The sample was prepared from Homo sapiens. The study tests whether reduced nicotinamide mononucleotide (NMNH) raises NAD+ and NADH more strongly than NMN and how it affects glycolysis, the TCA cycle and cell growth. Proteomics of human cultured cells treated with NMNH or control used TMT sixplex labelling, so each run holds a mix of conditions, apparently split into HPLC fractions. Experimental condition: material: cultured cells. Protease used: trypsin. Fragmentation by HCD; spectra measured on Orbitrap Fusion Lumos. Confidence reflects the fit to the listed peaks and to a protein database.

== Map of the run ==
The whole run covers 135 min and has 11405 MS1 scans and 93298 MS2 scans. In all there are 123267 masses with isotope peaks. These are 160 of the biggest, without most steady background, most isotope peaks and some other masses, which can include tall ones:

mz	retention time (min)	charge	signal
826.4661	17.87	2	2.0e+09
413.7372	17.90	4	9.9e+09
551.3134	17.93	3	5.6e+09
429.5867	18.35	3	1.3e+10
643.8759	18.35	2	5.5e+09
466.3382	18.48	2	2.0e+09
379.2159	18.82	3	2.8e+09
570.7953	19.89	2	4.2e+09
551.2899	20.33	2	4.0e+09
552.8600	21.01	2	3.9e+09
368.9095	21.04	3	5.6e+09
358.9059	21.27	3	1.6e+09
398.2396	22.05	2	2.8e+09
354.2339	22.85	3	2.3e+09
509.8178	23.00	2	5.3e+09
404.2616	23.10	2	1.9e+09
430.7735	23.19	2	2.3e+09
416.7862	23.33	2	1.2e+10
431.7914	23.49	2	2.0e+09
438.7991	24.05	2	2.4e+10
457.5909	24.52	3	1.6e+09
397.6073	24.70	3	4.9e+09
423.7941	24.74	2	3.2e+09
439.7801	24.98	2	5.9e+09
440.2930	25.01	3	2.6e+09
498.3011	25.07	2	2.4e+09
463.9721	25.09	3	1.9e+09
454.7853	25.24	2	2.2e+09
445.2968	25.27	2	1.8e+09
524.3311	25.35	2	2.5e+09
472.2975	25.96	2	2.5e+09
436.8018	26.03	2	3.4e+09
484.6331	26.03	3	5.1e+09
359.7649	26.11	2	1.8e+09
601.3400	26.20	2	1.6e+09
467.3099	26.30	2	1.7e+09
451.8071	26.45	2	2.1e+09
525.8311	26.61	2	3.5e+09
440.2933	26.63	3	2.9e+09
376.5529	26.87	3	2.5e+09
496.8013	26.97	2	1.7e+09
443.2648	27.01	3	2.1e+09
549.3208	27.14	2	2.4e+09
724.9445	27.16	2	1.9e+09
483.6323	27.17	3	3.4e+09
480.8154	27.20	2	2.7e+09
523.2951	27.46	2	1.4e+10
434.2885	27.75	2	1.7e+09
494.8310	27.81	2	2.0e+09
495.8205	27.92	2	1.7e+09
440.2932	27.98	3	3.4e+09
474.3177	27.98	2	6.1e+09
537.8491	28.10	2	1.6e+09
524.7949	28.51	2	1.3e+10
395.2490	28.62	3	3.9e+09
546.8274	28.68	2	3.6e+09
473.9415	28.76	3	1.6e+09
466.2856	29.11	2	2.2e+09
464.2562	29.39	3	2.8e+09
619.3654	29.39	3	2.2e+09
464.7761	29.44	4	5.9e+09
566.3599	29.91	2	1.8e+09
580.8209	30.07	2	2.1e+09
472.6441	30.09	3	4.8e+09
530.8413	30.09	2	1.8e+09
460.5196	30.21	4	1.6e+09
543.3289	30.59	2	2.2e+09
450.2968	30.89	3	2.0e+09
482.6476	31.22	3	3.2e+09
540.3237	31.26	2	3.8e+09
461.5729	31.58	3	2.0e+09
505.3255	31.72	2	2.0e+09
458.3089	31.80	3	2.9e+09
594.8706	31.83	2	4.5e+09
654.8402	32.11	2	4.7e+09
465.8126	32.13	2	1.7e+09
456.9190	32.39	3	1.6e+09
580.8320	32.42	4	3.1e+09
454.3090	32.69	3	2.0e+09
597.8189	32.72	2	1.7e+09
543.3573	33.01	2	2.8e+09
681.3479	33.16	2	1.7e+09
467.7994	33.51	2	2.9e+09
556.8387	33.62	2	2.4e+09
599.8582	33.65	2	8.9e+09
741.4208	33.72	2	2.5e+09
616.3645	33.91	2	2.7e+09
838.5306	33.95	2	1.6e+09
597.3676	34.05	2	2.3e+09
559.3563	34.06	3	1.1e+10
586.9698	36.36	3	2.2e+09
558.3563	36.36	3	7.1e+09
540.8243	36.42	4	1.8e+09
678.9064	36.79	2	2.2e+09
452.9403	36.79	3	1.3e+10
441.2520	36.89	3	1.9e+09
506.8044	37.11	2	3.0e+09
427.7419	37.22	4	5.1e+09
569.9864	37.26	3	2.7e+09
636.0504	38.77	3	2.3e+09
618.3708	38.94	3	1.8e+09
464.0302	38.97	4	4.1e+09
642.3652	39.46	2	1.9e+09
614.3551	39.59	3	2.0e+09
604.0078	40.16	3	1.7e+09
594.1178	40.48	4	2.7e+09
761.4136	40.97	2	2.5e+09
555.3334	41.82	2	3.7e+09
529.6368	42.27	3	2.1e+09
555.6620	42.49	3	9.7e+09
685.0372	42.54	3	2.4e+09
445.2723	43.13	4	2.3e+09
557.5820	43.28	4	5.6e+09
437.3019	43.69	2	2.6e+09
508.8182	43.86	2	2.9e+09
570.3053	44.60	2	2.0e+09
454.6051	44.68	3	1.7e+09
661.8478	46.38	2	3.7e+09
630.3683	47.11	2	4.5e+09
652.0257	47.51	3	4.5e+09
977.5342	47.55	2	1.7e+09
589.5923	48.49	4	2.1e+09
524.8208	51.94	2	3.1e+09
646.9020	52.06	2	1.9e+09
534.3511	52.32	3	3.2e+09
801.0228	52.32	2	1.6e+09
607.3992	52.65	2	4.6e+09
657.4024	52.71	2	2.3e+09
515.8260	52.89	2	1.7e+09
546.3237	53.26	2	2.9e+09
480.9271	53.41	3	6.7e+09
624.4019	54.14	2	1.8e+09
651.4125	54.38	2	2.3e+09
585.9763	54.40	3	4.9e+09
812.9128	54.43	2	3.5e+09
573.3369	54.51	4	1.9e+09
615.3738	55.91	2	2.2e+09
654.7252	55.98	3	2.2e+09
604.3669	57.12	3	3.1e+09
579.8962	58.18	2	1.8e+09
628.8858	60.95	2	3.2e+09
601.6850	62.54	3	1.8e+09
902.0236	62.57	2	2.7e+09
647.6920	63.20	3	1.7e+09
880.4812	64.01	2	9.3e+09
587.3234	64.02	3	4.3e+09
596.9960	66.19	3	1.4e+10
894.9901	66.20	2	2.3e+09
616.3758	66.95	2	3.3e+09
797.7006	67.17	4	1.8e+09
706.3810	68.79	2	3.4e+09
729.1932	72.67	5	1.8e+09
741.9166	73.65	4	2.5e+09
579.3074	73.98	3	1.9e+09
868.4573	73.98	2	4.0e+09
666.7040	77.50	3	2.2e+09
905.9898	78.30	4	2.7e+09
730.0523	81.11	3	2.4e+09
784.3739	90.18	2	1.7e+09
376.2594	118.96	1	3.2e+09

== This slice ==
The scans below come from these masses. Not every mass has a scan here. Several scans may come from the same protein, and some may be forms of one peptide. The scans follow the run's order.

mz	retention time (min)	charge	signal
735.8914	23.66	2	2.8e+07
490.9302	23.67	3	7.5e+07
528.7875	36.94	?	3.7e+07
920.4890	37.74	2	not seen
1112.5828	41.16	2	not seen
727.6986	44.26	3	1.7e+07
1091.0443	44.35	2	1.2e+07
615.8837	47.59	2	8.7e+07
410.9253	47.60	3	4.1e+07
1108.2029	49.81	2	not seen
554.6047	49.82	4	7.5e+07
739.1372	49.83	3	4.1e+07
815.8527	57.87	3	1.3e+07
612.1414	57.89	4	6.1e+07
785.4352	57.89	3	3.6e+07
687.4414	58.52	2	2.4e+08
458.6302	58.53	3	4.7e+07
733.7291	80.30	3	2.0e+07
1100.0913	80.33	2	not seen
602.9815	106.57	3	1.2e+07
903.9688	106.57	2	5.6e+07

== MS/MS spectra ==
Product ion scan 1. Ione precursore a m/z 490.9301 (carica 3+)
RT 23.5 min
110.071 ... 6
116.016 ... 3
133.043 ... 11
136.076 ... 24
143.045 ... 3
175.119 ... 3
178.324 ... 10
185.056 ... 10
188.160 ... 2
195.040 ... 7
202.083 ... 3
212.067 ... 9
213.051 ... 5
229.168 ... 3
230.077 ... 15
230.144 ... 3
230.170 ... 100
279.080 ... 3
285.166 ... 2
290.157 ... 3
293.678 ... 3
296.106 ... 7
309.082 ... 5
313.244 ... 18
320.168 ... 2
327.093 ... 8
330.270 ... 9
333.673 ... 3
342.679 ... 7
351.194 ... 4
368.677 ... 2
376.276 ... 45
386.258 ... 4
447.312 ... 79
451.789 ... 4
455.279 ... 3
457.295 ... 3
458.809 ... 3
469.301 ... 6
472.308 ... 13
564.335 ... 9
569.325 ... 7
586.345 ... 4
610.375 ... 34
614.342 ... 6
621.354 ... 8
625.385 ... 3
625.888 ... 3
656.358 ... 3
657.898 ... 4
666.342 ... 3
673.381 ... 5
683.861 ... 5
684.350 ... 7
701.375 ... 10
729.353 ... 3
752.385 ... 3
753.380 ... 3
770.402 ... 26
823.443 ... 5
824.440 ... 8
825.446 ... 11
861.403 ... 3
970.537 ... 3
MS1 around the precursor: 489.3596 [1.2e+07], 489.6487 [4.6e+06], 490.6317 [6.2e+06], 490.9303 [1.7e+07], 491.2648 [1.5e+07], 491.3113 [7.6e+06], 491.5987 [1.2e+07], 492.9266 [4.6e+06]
Best hit: DNNK(+229.16)C(+57.02)YAK(+229.16)
Probability: 99%
Fragment ions: tag ion (230.170), y2 (447.312), y1 (376.276), y3 (610.375), y4 (770.402), imm(Y) (136.076), b2 (230.077), NK(+229.16) internal (472.308), imm(C(cam)) (133.043), b4 (701.375), b2-H2O (212.067), y5++ (564.335), y6++ (621.354), b3-NH3 (327.093), b4-NH3 (684.350), b4-NH3++ (342.679), b2-NH3 (213.051), a4 (673.381), b4++ (351.194), y4-NH3 (753.380), a2 (202.083), b5 (861.403)

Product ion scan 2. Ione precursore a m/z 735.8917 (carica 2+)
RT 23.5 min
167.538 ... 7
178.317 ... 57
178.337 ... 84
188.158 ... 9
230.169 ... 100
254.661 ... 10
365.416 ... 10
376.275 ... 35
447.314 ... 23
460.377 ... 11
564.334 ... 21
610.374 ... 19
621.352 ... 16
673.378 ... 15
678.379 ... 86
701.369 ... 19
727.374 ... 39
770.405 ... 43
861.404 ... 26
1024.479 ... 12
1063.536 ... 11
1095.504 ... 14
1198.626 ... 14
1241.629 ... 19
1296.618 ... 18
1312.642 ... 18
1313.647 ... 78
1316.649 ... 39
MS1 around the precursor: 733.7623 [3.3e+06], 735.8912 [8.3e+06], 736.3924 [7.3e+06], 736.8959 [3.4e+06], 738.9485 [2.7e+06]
The same neutral mass as scan 1, at another charge and at about the same time. The peaks in common include scan 1's b4, b5, y1, y2, y3, y4, y5++ and y6++.
Best hit: DNNK(+229.16)C(+57.02)YAK(+229.16)
Probability: 99%
Fragment ions: tag ion (230.169), y7++ (678.379), y4 (770.405), prec-NH3++ (727.374), y1 (376.275), b5 (861.404), y2 (447.314), y5++ (564.334), y3 (610.374), b4 (701.369), y6++ (621.352), a4 (673.378), b7 (1095.504), b6 (1024.479)

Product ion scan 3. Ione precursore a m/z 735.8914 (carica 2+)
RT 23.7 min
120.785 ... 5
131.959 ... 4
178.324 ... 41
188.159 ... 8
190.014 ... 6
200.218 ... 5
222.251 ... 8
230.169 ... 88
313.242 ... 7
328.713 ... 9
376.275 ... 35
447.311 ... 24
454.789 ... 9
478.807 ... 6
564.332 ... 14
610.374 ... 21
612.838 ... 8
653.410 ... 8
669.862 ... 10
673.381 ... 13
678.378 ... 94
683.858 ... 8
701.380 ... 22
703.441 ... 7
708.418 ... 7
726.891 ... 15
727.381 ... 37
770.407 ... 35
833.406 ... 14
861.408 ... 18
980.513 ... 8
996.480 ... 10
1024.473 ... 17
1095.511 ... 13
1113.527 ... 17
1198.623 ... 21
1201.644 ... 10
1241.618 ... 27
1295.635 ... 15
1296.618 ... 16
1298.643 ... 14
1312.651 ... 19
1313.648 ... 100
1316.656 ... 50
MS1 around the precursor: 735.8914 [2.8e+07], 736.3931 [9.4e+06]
Same neutral mass as scan 1, at another charge and at about the same time. Shared peaks include that scan's b4, b5, y1, y2, y3, y4 and y5++.
Best hit: DNNK(+229.16)C(+57.02)YAK(+229.16)
Probability: 99%
Fragment ions: y7++ (678.378), tag ion (230.169), prec-NH3++ (727.381), y4 (770.407), y1 (376.275), y2 (447.311), b4 (701.380), y3 (610.374), b5 (861.408), b6 (1024.473), prec-H2O++ (726.891), y5++ (564.332), a4 (673.381), b7 (1095.511), a6 (996.480), y7-NH3++ (669.862), y6-NH3++ (612.838)

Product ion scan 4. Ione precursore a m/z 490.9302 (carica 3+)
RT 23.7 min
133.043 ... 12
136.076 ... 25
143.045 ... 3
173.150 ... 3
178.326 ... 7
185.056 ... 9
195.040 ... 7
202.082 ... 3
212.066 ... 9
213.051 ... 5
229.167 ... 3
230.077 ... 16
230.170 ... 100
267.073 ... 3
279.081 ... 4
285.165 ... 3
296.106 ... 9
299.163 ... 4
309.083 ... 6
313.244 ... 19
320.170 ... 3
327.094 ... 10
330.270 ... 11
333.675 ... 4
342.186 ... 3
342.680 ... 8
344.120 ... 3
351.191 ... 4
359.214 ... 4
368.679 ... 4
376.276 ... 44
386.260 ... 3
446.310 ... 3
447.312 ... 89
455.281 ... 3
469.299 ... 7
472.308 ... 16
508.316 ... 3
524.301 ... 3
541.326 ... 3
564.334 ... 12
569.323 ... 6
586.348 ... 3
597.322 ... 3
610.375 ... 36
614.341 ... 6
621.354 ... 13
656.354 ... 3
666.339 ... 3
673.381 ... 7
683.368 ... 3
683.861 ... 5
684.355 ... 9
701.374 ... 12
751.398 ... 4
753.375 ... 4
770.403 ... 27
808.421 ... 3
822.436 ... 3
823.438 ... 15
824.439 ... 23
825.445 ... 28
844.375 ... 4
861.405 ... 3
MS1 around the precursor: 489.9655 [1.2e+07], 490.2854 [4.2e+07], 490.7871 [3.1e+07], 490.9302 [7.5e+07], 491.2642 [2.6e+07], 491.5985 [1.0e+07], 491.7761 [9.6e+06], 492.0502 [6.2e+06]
The same neutral mass as scan 2, in a different charge state and at about the same time. Shared peaks include that scan's b4, b5, y1, y2, y3, y4, y5++ and y6++.
Best hit: DNNK(+229.16)C(+57.02)YAK(+229.16)
Probability: 99%
Fragment ions: tag ion (230.170), y2 (447.312), y1 (376.276), y3 (610.375), y4 (770.403), imm(Y) (136.076), b2 (230.077), NK(+229.16) internal (472.308), y6++ (621.354), imm(C(cam)) (133.043), b4 (701.374), y5++ (564.334), b3-NH3 (327.094), b2-H2O (212.066), b4-NH3 (684.355), b4-NH3++ (342.680), a4 (673.381), b2-NH3 (213.051), y4-NH3 (753.375), b5-NH3 (844.375), b4++ (351.191), a2 (202.082), b3 (344.120), b4-H2O++ (342.186), b5 (861.405), b4-H2O (683.368), NNK(+229.16) internal (586.348)

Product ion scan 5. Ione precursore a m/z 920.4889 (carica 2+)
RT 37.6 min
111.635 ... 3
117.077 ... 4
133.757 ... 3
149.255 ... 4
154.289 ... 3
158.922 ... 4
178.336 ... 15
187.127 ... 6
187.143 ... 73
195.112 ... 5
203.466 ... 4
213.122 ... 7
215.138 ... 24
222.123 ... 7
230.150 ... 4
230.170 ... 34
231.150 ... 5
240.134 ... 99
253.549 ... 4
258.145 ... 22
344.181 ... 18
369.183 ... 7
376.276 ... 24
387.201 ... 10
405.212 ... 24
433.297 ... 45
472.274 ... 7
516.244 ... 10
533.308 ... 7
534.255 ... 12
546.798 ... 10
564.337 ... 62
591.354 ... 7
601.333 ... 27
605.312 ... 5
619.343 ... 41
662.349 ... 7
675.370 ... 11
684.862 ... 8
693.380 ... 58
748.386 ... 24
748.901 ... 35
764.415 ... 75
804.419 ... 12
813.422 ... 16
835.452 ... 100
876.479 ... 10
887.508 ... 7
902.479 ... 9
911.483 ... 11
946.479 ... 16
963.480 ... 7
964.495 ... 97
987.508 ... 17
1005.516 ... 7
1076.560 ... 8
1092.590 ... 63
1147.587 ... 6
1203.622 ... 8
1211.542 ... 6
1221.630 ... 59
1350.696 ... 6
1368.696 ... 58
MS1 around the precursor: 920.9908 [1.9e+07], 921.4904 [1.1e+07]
Best hit: not identified

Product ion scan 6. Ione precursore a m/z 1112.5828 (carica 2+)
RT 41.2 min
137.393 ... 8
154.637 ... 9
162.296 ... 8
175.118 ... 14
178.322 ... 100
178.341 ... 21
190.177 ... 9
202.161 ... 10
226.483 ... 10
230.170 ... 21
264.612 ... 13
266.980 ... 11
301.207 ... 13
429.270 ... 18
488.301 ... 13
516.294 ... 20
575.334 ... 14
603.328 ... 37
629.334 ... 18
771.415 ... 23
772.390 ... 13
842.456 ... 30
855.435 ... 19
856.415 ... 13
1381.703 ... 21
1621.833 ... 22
Best hit: (+229.16)-AQSSPAAPASLSAPEPASQAR picked at isotope +1
Probability: 90%
Fragment ions: b4 (603.328), b7 (842.456), b6 (771.415), tag ion (230.170), y14 (1381.703), b3 (516.294), y8 (855.435), b2 (429.270), y6 (629.334), a4 (575.334), y1 (175.118), a3 (488.301), b1 (301.207)

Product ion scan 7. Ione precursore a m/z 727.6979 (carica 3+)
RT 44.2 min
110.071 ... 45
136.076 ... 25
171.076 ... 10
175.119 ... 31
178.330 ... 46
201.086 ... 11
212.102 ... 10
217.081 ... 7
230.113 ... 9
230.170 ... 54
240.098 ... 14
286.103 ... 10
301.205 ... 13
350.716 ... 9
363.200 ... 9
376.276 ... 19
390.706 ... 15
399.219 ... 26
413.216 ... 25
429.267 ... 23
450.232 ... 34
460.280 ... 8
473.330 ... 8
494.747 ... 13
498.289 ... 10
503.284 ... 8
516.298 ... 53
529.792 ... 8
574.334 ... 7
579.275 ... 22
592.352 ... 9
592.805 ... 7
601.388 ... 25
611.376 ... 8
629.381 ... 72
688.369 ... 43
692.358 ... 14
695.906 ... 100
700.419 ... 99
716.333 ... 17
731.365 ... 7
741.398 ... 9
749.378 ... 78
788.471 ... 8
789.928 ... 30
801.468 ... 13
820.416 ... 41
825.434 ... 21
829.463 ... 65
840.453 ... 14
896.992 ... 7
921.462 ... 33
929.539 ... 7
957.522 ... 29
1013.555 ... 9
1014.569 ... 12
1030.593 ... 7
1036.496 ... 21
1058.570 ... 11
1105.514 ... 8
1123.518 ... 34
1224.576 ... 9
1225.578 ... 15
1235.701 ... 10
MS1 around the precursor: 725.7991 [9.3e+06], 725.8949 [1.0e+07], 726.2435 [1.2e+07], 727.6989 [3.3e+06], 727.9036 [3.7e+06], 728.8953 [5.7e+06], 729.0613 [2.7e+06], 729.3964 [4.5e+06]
Best hit: (+229.16)-AQSLAEQTSDTAGLESSTR
Probability: 99%
Fragment ions: b5 (700.419), y7 (749.378), b4 (629.381), b6 (829.463), tag ion (230.170), b3 (516.298), y8 (820.416), y4 (450.232), y11 (1123.518), y9 (921.462), y1 (175.119), b7 (957.522), a4 (601.388), b2 (429.267), y5 (579.275), y10 (1036.496), y6 (692.358), a6 (801.468), b1 (301.205), b8 (1058.570), AE internal (201.086), b3-H2O (498.289), QT-H2O internal (212.102), y12 (1224.576), QT internal (230.113), y3 (363.200), b4-H2O (611.376), y11-H2O (1105.514), y7-H2O (731.365), DT internal (217.081)

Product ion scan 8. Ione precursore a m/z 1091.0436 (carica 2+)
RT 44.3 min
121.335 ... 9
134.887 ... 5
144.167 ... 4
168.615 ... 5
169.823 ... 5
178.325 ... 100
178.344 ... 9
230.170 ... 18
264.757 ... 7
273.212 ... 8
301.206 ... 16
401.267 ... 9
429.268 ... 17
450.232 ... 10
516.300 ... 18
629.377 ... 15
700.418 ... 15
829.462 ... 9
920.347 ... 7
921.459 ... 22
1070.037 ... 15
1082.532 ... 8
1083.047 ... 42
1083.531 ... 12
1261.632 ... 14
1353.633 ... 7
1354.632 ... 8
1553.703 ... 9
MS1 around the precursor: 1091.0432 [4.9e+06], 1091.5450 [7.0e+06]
The same neutral mass as scan 7, at another charge and at about the same time. The peaks in common include scan 7's b1, b2, b3, b4, b5, b6, y4 and y9.
Best hit: (+229.16)-AQSLAEQTSDTAGLESSTR
Probability: 90%
Fragment ions: y9 (921.459), b3 (516.300), tag ion (230.170), b2 (429.268), b1 (301.206), b4 (629.377), b5 (700.418), y4 (450.232), b6 (829.462), a2 (401.267), prec-NH3++ (1082.532), a1 (273.212)

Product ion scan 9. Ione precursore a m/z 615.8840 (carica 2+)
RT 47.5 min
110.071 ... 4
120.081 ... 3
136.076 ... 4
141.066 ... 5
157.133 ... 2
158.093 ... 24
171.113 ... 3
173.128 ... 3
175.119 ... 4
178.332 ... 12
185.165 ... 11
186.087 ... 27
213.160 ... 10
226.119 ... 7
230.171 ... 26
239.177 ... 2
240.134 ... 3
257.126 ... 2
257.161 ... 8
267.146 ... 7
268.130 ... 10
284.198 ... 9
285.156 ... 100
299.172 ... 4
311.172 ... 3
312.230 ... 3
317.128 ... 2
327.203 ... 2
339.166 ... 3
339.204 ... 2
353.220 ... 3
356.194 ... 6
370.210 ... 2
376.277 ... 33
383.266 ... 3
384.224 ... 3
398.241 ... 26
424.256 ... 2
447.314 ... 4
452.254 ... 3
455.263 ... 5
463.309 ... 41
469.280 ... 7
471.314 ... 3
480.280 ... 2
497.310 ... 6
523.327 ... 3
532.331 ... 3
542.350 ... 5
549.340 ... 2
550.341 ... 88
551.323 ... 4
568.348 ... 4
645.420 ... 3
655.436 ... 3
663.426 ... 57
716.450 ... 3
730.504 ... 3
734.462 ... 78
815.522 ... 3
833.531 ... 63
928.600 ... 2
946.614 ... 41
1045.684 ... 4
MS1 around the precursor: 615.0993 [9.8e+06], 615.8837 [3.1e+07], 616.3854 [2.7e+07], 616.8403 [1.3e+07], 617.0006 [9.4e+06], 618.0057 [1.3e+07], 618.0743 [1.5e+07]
Best hit: NAVIVALSSK(+229.16)
Probability: 99%
Fragment ions: b3 (285.156), y3 (550.341), y5 (734.462), y6 (833.531), y4 (663.426), y2 (463.309), y7 (946.614), y1 (376.277), b2 (186.087), b4 (398.241), tag ion (230.171), a2 (158.093), VI-CO internal (185.165), b3-NH3 (268.130), VI internal (213.160), AVI internal (284.198), a3 (257.161), b3-H2O (267.146), b5 (497.310), b6-NH3 (551.323), b6 (568.348), y8 (1045.684), VIV internal (312.230), y5-H2O (716.450), y6-H2O (815.522), AVIV internal (383.266), y3-H2O (532.331), y4-H2O (645.420), AV internal (171.113), y7-H2O (928.600), b5-NH3 (480.280)

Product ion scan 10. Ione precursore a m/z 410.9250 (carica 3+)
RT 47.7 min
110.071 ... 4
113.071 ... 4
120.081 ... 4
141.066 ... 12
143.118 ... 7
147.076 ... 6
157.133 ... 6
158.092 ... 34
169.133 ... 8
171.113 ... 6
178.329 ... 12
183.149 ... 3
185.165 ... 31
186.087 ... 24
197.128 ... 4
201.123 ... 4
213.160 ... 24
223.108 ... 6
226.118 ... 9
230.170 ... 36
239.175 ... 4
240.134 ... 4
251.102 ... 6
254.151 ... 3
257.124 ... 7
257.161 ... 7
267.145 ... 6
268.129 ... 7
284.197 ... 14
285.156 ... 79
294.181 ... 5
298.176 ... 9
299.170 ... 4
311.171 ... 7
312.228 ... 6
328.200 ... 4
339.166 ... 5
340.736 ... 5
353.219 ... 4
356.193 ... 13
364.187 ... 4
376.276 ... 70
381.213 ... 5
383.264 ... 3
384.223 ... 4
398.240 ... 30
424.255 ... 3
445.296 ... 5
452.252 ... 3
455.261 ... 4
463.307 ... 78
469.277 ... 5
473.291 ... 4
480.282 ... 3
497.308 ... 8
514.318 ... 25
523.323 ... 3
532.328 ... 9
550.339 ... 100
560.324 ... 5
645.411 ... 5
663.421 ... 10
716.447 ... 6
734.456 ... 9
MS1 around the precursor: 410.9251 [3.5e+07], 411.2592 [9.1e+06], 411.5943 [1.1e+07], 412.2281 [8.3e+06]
The same neutral mass as scan 9, at another charge and at about the same time. The peaks in common include that scan's b3, b4, b5, y1, y2, y3, y4 and y5.
Best hit: NAVIVALSSK(+229.16)
Probability: 99%
Fragment ions: y3 (550.339), b3 (285.156), y2 (463.307), y1 (376.276), tag ion (230.170), a2 (158.092), VI-CO internal (185.165), b4 (398.240), b2 (186.087), VI internal (213.160), AVI internal (284.197), y4 (663.421), y3-H2O (532.328), y5 (734.456), b5 (497.308), a3 (257.161), AV-CO internal (143.118), b3-NH3 (268.129), AV internal (171.113), VIV internal (312.228), y5-H2O (716.447), b3-H2O (267.145), b4-NH3 (381.213), y4-H2O (645.411), y2-H2O (445.296), LS internal (201.123), b5-NH3 (480.282), AVIV internal (383.264)

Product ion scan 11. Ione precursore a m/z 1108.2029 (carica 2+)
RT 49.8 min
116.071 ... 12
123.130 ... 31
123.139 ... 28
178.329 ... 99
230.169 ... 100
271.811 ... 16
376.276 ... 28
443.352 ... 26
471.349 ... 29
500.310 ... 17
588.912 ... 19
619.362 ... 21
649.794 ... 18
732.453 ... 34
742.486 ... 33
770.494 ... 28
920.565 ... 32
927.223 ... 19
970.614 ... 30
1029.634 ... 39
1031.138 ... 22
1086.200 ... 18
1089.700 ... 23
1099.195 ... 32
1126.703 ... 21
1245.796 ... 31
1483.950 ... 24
Best hit: K(+229.16)IGLETVGVK(+229.16)INEK(+229.16)
Probability: 90%
Fragment ions: tag ion (230.169), y4 (732.453), b10++ (742.486), prec-H2O++ (1099.195), b13++ (920.565), y7 (1245.796), b7 (970.614), b2 (471.349), b5 (770.494), y1 (376.276), a2 (443.352), b10 (1483.950), y5 (1089.700), y3 (619.362), b9 (1126.703)

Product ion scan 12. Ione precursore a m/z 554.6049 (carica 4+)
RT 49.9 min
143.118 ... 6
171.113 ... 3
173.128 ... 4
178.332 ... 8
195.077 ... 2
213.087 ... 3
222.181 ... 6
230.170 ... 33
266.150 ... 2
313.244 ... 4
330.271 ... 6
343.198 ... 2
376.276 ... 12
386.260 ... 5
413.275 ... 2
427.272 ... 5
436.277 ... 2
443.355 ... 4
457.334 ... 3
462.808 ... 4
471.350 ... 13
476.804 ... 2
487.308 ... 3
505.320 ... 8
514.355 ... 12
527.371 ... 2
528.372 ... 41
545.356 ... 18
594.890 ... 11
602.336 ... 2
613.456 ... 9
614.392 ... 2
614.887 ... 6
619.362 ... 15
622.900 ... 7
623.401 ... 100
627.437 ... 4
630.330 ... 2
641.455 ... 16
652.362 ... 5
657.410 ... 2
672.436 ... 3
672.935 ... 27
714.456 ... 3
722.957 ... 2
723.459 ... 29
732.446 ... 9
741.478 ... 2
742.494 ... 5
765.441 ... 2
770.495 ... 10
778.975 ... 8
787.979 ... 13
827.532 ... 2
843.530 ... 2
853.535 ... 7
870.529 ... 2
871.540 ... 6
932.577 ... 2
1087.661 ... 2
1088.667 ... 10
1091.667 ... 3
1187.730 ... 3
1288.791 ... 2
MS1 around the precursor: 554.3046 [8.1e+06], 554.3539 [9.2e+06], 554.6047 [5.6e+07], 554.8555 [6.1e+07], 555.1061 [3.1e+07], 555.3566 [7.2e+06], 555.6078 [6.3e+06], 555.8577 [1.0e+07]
Same neutral mass as scan 11, at another charge and at about the same time. Recurring here: that scan's b2, b5, y1, y3 and y4.
Best hit: K(+229.16)IGLETVGVK(+229.16)INEK(+229.16)
Probability: 99%
Fragment ions: y7++ (623.401), b3 (528.372), tag ion (230.170), y9++ (723.459), y8++ (672.935), y5++ (545.356), b4 (641.455), y3 (619.362), b2 (471.350), y10++ (787.979), GVK(+229.16) internal (514.355), y1 (376.276), y6++ (594.890), b5 (770.495), a4 (613.456), y4 (732.446), y2 (505.320), y10-H2O++ (778.975), b6-H2O (853.535), b6 (871.540), a1 (330.271), IG-CO internal (143.118), y7-NH3++ (614.887), b6-H2O++ (427.272), a2 (443.355), GVK(+229.16)I internal (627.437), y9-H2O++ (714.456), y2-H2O (487.308), IG internal (171.113), VK(+229.16) internal (457.334), b6++ (436.277), b7-H2O++ (476.804), y7-H2O++ (614.392), y3-NH3 (602.336)

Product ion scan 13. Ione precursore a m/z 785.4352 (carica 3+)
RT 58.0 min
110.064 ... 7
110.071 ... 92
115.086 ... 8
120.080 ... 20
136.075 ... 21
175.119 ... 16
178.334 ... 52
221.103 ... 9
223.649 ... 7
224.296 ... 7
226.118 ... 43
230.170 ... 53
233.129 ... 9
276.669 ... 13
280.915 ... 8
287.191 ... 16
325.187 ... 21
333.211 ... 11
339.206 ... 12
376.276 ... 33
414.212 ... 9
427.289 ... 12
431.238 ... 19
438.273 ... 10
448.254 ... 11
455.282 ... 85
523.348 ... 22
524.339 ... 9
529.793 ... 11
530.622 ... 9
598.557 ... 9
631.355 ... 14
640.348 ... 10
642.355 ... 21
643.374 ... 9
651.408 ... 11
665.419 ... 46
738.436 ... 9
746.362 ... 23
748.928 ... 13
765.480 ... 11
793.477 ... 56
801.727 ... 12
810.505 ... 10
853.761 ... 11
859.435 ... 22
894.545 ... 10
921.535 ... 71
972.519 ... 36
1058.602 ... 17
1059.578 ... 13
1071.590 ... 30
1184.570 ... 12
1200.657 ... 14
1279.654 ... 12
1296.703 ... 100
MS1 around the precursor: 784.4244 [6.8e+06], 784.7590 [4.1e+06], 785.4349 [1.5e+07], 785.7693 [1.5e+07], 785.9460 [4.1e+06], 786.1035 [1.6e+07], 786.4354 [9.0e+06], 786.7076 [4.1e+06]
Best hit: (+229.16)-GPAPLQQHPQVLLWEQQR
Probability: 99%
Fragment ions: y10 (1296.703), imm(H) (110.071), b3 (455.282), b7 (921.535), b6 (793.477), tag ion (230.170), b5 (665.419), PQ internal (226.118), y7 (972.519), y8 (1071.590), y5 (746.362), y6 (859.435), PQV internal (325.187), b10++ (642.355), y3 (431.238), b8 (1058.602), y1 (175.119), b1 (287.191), a3 (427.289), b8++ (529.793), a6 (765.480), y10-NH3++ (640.348), PQVL internal (438.273), y3-NH3 (414.212)

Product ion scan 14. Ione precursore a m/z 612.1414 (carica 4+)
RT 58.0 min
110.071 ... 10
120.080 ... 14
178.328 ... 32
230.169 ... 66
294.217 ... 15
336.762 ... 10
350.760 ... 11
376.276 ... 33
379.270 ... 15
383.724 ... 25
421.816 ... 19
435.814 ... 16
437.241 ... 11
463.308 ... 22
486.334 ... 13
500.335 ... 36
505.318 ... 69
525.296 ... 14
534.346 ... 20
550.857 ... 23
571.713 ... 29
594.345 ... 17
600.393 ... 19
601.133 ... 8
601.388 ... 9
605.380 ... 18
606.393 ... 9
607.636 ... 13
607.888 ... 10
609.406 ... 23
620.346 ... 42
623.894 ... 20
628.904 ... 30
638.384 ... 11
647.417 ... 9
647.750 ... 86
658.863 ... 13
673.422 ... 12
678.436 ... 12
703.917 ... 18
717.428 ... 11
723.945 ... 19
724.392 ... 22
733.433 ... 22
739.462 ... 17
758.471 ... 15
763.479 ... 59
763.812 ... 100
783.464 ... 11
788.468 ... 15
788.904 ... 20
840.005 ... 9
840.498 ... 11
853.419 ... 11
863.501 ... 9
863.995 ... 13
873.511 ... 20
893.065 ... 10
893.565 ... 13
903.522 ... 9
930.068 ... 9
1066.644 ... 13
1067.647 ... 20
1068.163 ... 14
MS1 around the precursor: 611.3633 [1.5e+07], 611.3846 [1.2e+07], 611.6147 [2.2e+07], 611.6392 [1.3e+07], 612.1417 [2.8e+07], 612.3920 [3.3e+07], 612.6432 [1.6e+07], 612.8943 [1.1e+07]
Best hit: (+229.16)-K(+229.16)IGLETVGVK(+229.16)IN(+0.98)EK(+229.16)
Probability: 99%
Fragment ions: b12+++ (647.750), y2 (505.318), tag ion (230.169), y3 (620.346), b5++ (500.335), y1 (376.276), b8++ (628.904), b10+++ (571.713), b11+++ (609.406), b6++ (550.857), y4 (733.433), y7++ (623.894), y9++ (723.945), b7++ (600.393), b4++ (435.814), b1++ (294.217), b3++ (379.270), y10++ (788.468), prec-H2O++++ (607.636), b9++ (678.436), y8++ (673.422), b2++ (350.760), prec-NH3++++ (607.888), y13++ (930.068)

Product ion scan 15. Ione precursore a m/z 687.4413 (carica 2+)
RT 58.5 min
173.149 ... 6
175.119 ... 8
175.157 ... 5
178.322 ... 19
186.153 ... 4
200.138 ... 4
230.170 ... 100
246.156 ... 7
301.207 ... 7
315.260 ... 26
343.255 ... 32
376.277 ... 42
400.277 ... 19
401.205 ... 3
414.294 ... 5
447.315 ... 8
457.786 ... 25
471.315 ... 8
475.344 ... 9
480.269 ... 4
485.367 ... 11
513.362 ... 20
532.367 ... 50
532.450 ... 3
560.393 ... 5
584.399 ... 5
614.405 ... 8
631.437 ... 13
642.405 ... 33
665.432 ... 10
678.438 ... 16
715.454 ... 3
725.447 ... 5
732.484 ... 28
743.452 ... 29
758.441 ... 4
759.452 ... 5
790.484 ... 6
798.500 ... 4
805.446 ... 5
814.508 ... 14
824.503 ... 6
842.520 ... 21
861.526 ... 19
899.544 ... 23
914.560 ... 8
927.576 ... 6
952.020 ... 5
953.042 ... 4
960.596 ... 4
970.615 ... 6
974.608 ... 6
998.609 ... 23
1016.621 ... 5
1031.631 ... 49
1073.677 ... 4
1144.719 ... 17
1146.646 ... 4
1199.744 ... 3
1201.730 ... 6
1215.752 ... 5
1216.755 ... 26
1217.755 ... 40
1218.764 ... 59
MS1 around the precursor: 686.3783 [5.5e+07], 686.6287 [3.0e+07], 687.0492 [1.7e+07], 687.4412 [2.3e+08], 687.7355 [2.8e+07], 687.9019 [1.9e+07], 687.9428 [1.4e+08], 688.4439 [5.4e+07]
Best hit: (+229.16)-IGLETVGVK(+229.16)
Probability: 99%
Fragment ions: tag ion (230.170), y3 (532.367), y8 (1031.631), y1 (376.277), b4 (642.405), b1 (343.255), b5 (743.452), y5 (732.484), a1 (315.260), b7 (899.544), b8 (998.609), b6 (842.520), b3 (513.362), b2 (400.277), y6 (861.526), prec-H2O++ (678.438), y4 (631.437), a3 (485.367), y2 (475.344), y4-NH3 (614.405), a8 (970.615), y7 (974.608), b6-H2O (824.503), b5-H2O (725.447), GLET internal (401.205), y5-NH3 (715.454)

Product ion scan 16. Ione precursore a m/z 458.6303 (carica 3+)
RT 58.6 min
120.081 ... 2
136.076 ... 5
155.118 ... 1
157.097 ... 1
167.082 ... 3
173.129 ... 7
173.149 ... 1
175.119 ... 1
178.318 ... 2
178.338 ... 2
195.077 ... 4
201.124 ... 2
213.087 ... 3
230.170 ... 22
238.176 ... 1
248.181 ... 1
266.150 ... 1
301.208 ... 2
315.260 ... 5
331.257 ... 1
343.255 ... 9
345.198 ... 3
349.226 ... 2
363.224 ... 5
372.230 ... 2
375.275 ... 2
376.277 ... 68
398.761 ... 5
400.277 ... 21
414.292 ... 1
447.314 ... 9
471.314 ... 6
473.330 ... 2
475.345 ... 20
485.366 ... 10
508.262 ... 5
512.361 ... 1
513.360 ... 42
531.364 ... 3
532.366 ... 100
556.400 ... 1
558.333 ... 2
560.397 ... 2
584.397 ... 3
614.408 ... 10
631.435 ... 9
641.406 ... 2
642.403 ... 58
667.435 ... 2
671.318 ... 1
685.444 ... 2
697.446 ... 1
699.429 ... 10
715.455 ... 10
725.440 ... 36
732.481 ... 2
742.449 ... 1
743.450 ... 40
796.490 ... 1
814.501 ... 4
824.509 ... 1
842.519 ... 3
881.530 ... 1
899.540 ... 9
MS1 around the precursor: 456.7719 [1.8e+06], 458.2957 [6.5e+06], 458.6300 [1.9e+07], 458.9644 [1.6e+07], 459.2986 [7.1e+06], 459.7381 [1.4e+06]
Same neutral mass as scan 15, in a different charge state and at about the same time. Recurring here: that scan's b5, b6, b7, y1, y2, y3, y4 and y5.
Best hit: (+229.16)-IGLETVGVK(+229.16)
Probability: 99%
Fragment ions: y3 (532.366), y1 (376.277), b4 (642.403), b3 (513.360), b5 (743.450), b5-H2O (725.440), tag ion (230.170), b2 (400.277), y2 (475.345), a3 (485.366), y5-NH3 (715.455), y4-NH3 (614.408), b7 (899.540), b1 (343.255), y4 (631.435), TV-CO internal (173.129), a1 (315.260), b6 (842.519), y5 (732.481), TV internal (201.124), b6-H2O (824.509), VG internal (157.097), y2++ (238.176), b7-H2O (881.530)

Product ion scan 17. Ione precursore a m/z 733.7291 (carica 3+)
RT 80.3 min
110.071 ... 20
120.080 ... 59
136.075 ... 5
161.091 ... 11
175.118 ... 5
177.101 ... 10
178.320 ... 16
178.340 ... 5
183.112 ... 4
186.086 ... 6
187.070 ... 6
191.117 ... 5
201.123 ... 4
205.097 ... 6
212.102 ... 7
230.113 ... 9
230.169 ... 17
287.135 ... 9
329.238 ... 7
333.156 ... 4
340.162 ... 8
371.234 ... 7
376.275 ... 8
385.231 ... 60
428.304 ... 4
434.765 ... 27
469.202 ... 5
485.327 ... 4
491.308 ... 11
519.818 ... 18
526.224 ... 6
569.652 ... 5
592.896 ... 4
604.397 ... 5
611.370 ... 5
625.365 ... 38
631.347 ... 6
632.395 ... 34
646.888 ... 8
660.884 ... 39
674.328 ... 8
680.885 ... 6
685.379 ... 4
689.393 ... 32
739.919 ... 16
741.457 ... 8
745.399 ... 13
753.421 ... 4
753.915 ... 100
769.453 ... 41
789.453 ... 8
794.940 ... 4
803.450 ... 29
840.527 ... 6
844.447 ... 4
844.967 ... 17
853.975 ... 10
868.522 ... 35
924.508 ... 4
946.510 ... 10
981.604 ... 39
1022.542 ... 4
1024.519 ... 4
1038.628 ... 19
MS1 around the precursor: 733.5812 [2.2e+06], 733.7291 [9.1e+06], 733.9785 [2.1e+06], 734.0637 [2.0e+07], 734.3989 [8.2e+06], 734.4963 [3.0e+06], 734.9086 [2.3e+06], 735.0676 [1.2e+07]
Best hit: (+229.16)-VVGFHVLGPNAGEVTQGFAA
Probability: 99%
Fragment ions: b13++ (753.915), b5++ (385.231), imm(F) (120.080), b5 (769.453), b11++ (660.884), b7 (981.604), b10++ (625.365), b6 (868.522), b4 (632.395), b12++ (689.393), b14++ (803.450), b6++ (434.765), imm(H) (110.071), b8 (1038.628), b8++ (519.818), b15-H2O++ (844.967), tag ion (230.169), b13-NH3++ (745.399), b7++ (491.308), y2 (161.091), b17++ (946.510), b15++ (853.975), GF-CO internal (177.101), TQ internal (230.113), TQG internal (287.135), GPNA internal (340.162), a5 (741.457), PN internal (212.102), b1 (329.238), b12-NH3++ (680.885), GE internal (187.070), GF internal (205.097), a6 (840.527), NA internal (186.086), PNAGE internal (469.202), a4 (604.397), VT-H2O internal (183.112), b3 (485.327), VT internal (201.123), b2 (428.304), QGF internal (333.156), b14-NH3++ (794.940)

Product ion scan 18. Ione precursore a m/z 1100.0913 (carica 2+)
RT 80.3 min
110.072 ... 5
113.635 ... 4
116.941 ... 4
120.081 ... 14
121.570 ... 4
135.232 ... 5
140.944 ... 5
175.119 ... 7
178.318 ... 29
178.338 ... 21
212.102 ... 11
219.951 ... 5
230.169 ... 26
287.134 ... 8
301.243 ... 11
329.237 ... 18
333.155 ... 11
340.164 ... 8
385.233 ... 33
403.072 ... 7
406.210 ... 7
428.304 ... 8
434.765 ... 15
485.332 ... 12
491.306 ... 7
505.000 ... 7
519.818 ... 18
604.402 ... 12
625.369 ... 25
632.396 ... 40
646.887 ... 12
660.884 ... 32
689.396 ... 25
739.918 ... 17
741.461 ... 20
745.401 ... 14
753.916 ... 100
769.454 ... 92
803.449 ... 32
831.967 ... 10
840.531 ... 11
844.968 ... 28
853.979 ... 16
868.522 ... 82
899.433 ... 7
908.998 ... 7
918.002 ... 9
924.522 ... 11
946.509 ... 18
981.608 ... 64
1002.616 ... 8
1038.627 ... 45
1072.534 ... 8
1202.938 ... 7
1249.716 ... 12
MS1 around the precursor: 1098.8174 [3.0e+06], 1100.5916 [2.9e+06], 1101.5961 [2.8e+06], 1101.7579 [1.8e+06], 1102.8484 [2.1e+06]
The same neutral mass as scan 17, in a different charge state and at about the same time. The peaks in common include that scan's b8, b10++, b11++, b12++, b13++, b14++, b15++ and b17++.
Best hit: (+229.16)-VVGFHVLGPNAGEVTQGFAA
Probability: 99%
Fragment ions: b13++ (753.916), b5 (769.454), b6 (868.522), b7 (981.608), b8 (1038.627), b4 (632.396), b14++ (803.449), b11++ (660.884), b15-H2O++ (844.968), tag ion (230.169), b12++ (689.396), b10++ (625.369), a5 (741.461), b17++ (946.509), b1 (329.237), b15++ (853.979), b13-NH3++ (745.401), imm(F) (120.081), b10 (1249.716), b3 (485.332), a4 (604.402), QGF internal (333.155), a6 (840.531), a1 (301.243), PN internal (212.102), b16++ (918.002), TQG internal (287.134), b2 (428.304), GPNA internal (340.164), b16-H2O++ (908.998), imm(H) (110.072)

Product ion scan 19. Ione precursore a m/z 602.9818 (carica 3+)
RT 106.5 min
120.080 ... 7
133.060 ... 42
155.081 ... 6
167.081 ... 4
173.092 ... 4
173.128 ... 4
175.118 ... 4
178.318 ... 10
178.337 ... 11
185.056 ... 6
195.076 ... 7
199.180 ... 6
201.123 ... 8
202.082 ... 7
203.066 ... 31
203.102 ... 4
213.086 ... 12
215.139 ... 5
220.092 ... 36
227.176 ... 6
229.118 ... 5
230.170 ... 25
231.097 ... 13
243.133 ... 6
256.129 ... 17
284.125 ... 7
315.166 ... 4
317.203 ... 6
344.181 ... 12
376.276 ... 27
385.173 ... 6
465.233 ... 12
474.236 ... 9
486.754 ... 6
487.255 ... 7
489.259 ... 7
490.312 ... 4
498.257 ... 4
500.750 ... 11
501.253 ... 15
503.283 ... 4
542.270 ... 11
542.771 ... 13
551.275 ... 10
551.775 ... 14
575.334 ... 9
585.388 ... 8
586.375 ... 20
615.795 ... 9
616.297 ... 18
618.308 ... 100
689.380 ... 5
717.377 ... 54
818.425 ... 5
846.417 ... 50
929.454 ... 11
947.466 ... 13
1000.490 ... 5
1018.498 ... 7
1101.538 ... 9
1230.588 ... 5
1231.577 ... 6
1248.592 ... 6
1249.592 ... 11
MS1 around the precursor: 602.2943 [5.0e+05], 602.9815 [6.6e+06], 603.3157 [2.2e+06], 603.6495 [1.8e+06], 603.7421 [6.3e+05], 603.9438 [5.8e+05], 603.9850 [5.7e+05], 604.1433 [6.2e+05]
Best hit: (+229.16)-SWDVETATELLLSN
Probability: 99%
Fragment ions: b3 (618.308), b4 (717.377), b5 (846.417), y1 (133.060), y2 (220.092), y2-NH3 (203.066), tag ion (230.170), ET internal (231.097), b6 (947.466), TEL internal (344.181), ET-H2O internal (213.086), b6-H2O (929.454), b8-H2O (1101.538), LS internal (201.123), b7 (1018.498), y2-H2O (202.082), b9 (1248.592), EL internal (243.133), LL-CO internal (199.180), LL internal (227.176), TA-H2O internal (155.081), b1 (317.203), b7-H2O (1000.490), VE internal (229.118), a5 (818.425), b9-H2O (1230.588), EL-CO internal (215.139), a4 (689.380), y3-H2O (315.166), LS-CO internal (173.128), b2 (503.283), TA internal (173.092), ET-CO internal (203.102)

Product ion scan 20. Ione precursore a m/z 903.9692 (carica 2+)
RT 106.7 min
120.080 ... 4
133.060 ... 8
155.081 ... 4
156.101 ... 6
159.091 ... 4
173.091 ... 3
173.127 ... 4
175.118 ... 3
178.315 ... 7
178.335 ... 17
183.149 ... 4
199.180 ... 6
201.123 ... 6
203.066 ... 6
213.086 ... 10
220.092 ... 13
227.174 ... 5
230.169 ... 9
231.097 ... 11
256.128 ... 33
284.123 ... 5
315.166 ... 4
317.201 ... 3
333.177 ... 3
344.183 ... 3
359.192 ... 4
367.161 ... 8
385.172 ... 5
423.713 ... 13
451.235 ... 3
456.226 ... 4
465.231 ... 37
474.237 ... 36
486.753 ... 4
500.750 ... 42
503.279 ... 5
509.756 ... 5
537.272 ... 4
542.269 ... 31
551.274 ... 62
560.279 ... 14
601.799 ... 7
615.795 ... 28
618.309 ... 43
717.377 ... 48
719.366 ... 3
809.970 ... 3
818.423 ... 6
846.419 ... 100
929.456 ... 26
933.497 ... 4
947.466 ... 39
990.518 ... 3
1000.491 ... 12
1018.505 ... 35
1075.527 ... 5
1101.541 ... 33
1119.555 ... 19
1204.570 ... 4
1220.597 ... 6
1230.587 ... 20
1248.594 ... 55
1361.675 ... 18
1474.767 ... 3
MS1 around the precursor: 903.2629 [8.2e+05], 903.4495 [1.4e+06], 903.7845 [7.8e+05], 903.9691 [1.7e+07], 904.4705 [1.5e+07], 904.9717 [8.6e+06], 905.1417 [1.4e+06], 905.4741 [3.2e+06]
Same neutral mass as scan 19, at another charge and at about the same time. The peaks in common include scan 19's b3, b4, b5, b6, b7, b9, y1 and y2.
Best hit: (+229.16)-SWDVETATELLLSN
Probability: 99%
Fragment ions: b5 (846.419), b9 (1248.594), b4 (717.377), b3 (618.309), b6 (947.466), b7 (1018.505), b8-H2O (1101.541), b6-H2O (929.456), b9-H2O (1230.587), b8 (1119.555), b10 (1361.675), y2 (220.092), b7-H2O (1000.491), ET internal (231.097), ET-H2O internal (213.086), tag ion (230.169), y1 (133.060), a5 (818.423), y2-NH3 (203.066), LL-CO internal (199.180), a9 (1220.597), LS internal (201.123), LL internal (227.174), b2 (503.279), LS-CO internal (173.127), imm(W) (159.091), TA-H2O internal (155.081), y3-H2O (315.166), b1 (317.201), y3 (333.177), TEL internal (344.183), b11 (1474.767), TA internal (173.091)

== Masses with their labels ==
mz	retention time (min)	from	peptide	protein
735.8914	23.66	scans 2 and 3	DNNK(+229.16)C(+57.02)YAK(+229.16)	TXNRD1
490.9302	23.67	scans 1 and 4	DNNK(+229.16)C(+57.02)YAK(+229.16)	TXNRD1
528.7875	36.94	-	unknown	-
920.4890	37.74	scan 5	unknown	-
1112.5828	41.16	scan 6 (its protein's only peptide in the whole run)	(+229.16)-AQSSPAAPASLSAPEPASQAR picked at isotope +1	HDAC7 (rests on one peptide)
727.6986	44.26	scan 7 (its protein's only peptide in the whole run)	(+229.16)-AQSLAEQTSDTAGLESSTR	NFX1 (rests on one peptide)
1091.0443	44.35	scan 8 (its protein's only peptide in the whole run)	(+229.16)-AQSLAEQTSDTAGLESSTR	NFX1 (rests on one peptide)
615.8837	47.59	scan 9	NAVIVALSSK(+229.16)	UBE2K
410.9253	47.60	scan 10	NAVIVALSSK(+229.16)	UBE2K
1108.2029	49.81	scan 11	K(+229.16)IGLETVGVK(+229.16)INEK(+229.16)	TXNRD1
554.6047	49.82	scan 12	K(+229.16)IGLETVGVK(+229.16)INEK(+229.16)	TXNRD1
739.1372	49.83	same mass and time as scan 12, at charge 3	K(+229.16)IGLETVGVK(+229.16)INEK(+229.16)	TXNRD1
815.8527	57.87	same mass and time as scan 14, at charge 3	(+229.16)-K(+229.16)IGLETVGVK(+229.16)IN(+0.98)EK(+229.16)	TXNRD1
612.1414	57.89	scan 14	(+229.16)-K(+229.16)IGLETVGVK(+229.16)IN(+0.98)EK(+229.16)	TXNRD1
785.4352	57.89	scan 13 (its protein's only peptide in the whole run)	(+229.16)-GPAPLQQHPQVLLWEQQR	HDAC7 (rests on one peptide)
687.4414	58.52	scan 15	(+229.16)-IGLETVGVK(+229.16)	TXNRD1
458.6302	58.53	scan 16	(+229.16)-IGLETVGVK(+229.16)	TXNRD1
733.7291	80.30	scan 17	(+229.16)-VVGFHVLGPNAGEVTQGFAA	TXNRD1
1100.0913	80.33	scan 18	(+229.16)-VVGFHVLGPNAGEVTQGFAA	TXNRD1
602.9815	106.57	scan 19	(+229.16)-SWDVETATELLLSN	UBE2K
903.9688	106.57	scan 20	(+229.16)-SWDVETATELLLSN	UBE2K

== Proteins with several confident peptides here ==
- Scans 1, 2, 3, 4, 11, 12, 14, 15, 16, 17 and 18: 4 peptides of Thioredoxin reductase 1, cytoplasmic (TXNRD1, Q16881). These scans cover residues 449-462, 567-574 and 585-604 of its 649 residues.
- Scans 6 and 13: 2 peptides of Histone deacetylase 7 (HDAC7, Q8WUI4). These scans cover residues 438-455 and 484-504 of its 952 residues.
- Scans 9, 10, 19 and 20: 2 peptides of Ubiquitin-conjugating enzyme E2 K (UBE2K, P61086). These scans cover residues 177-200 of its 200 residues.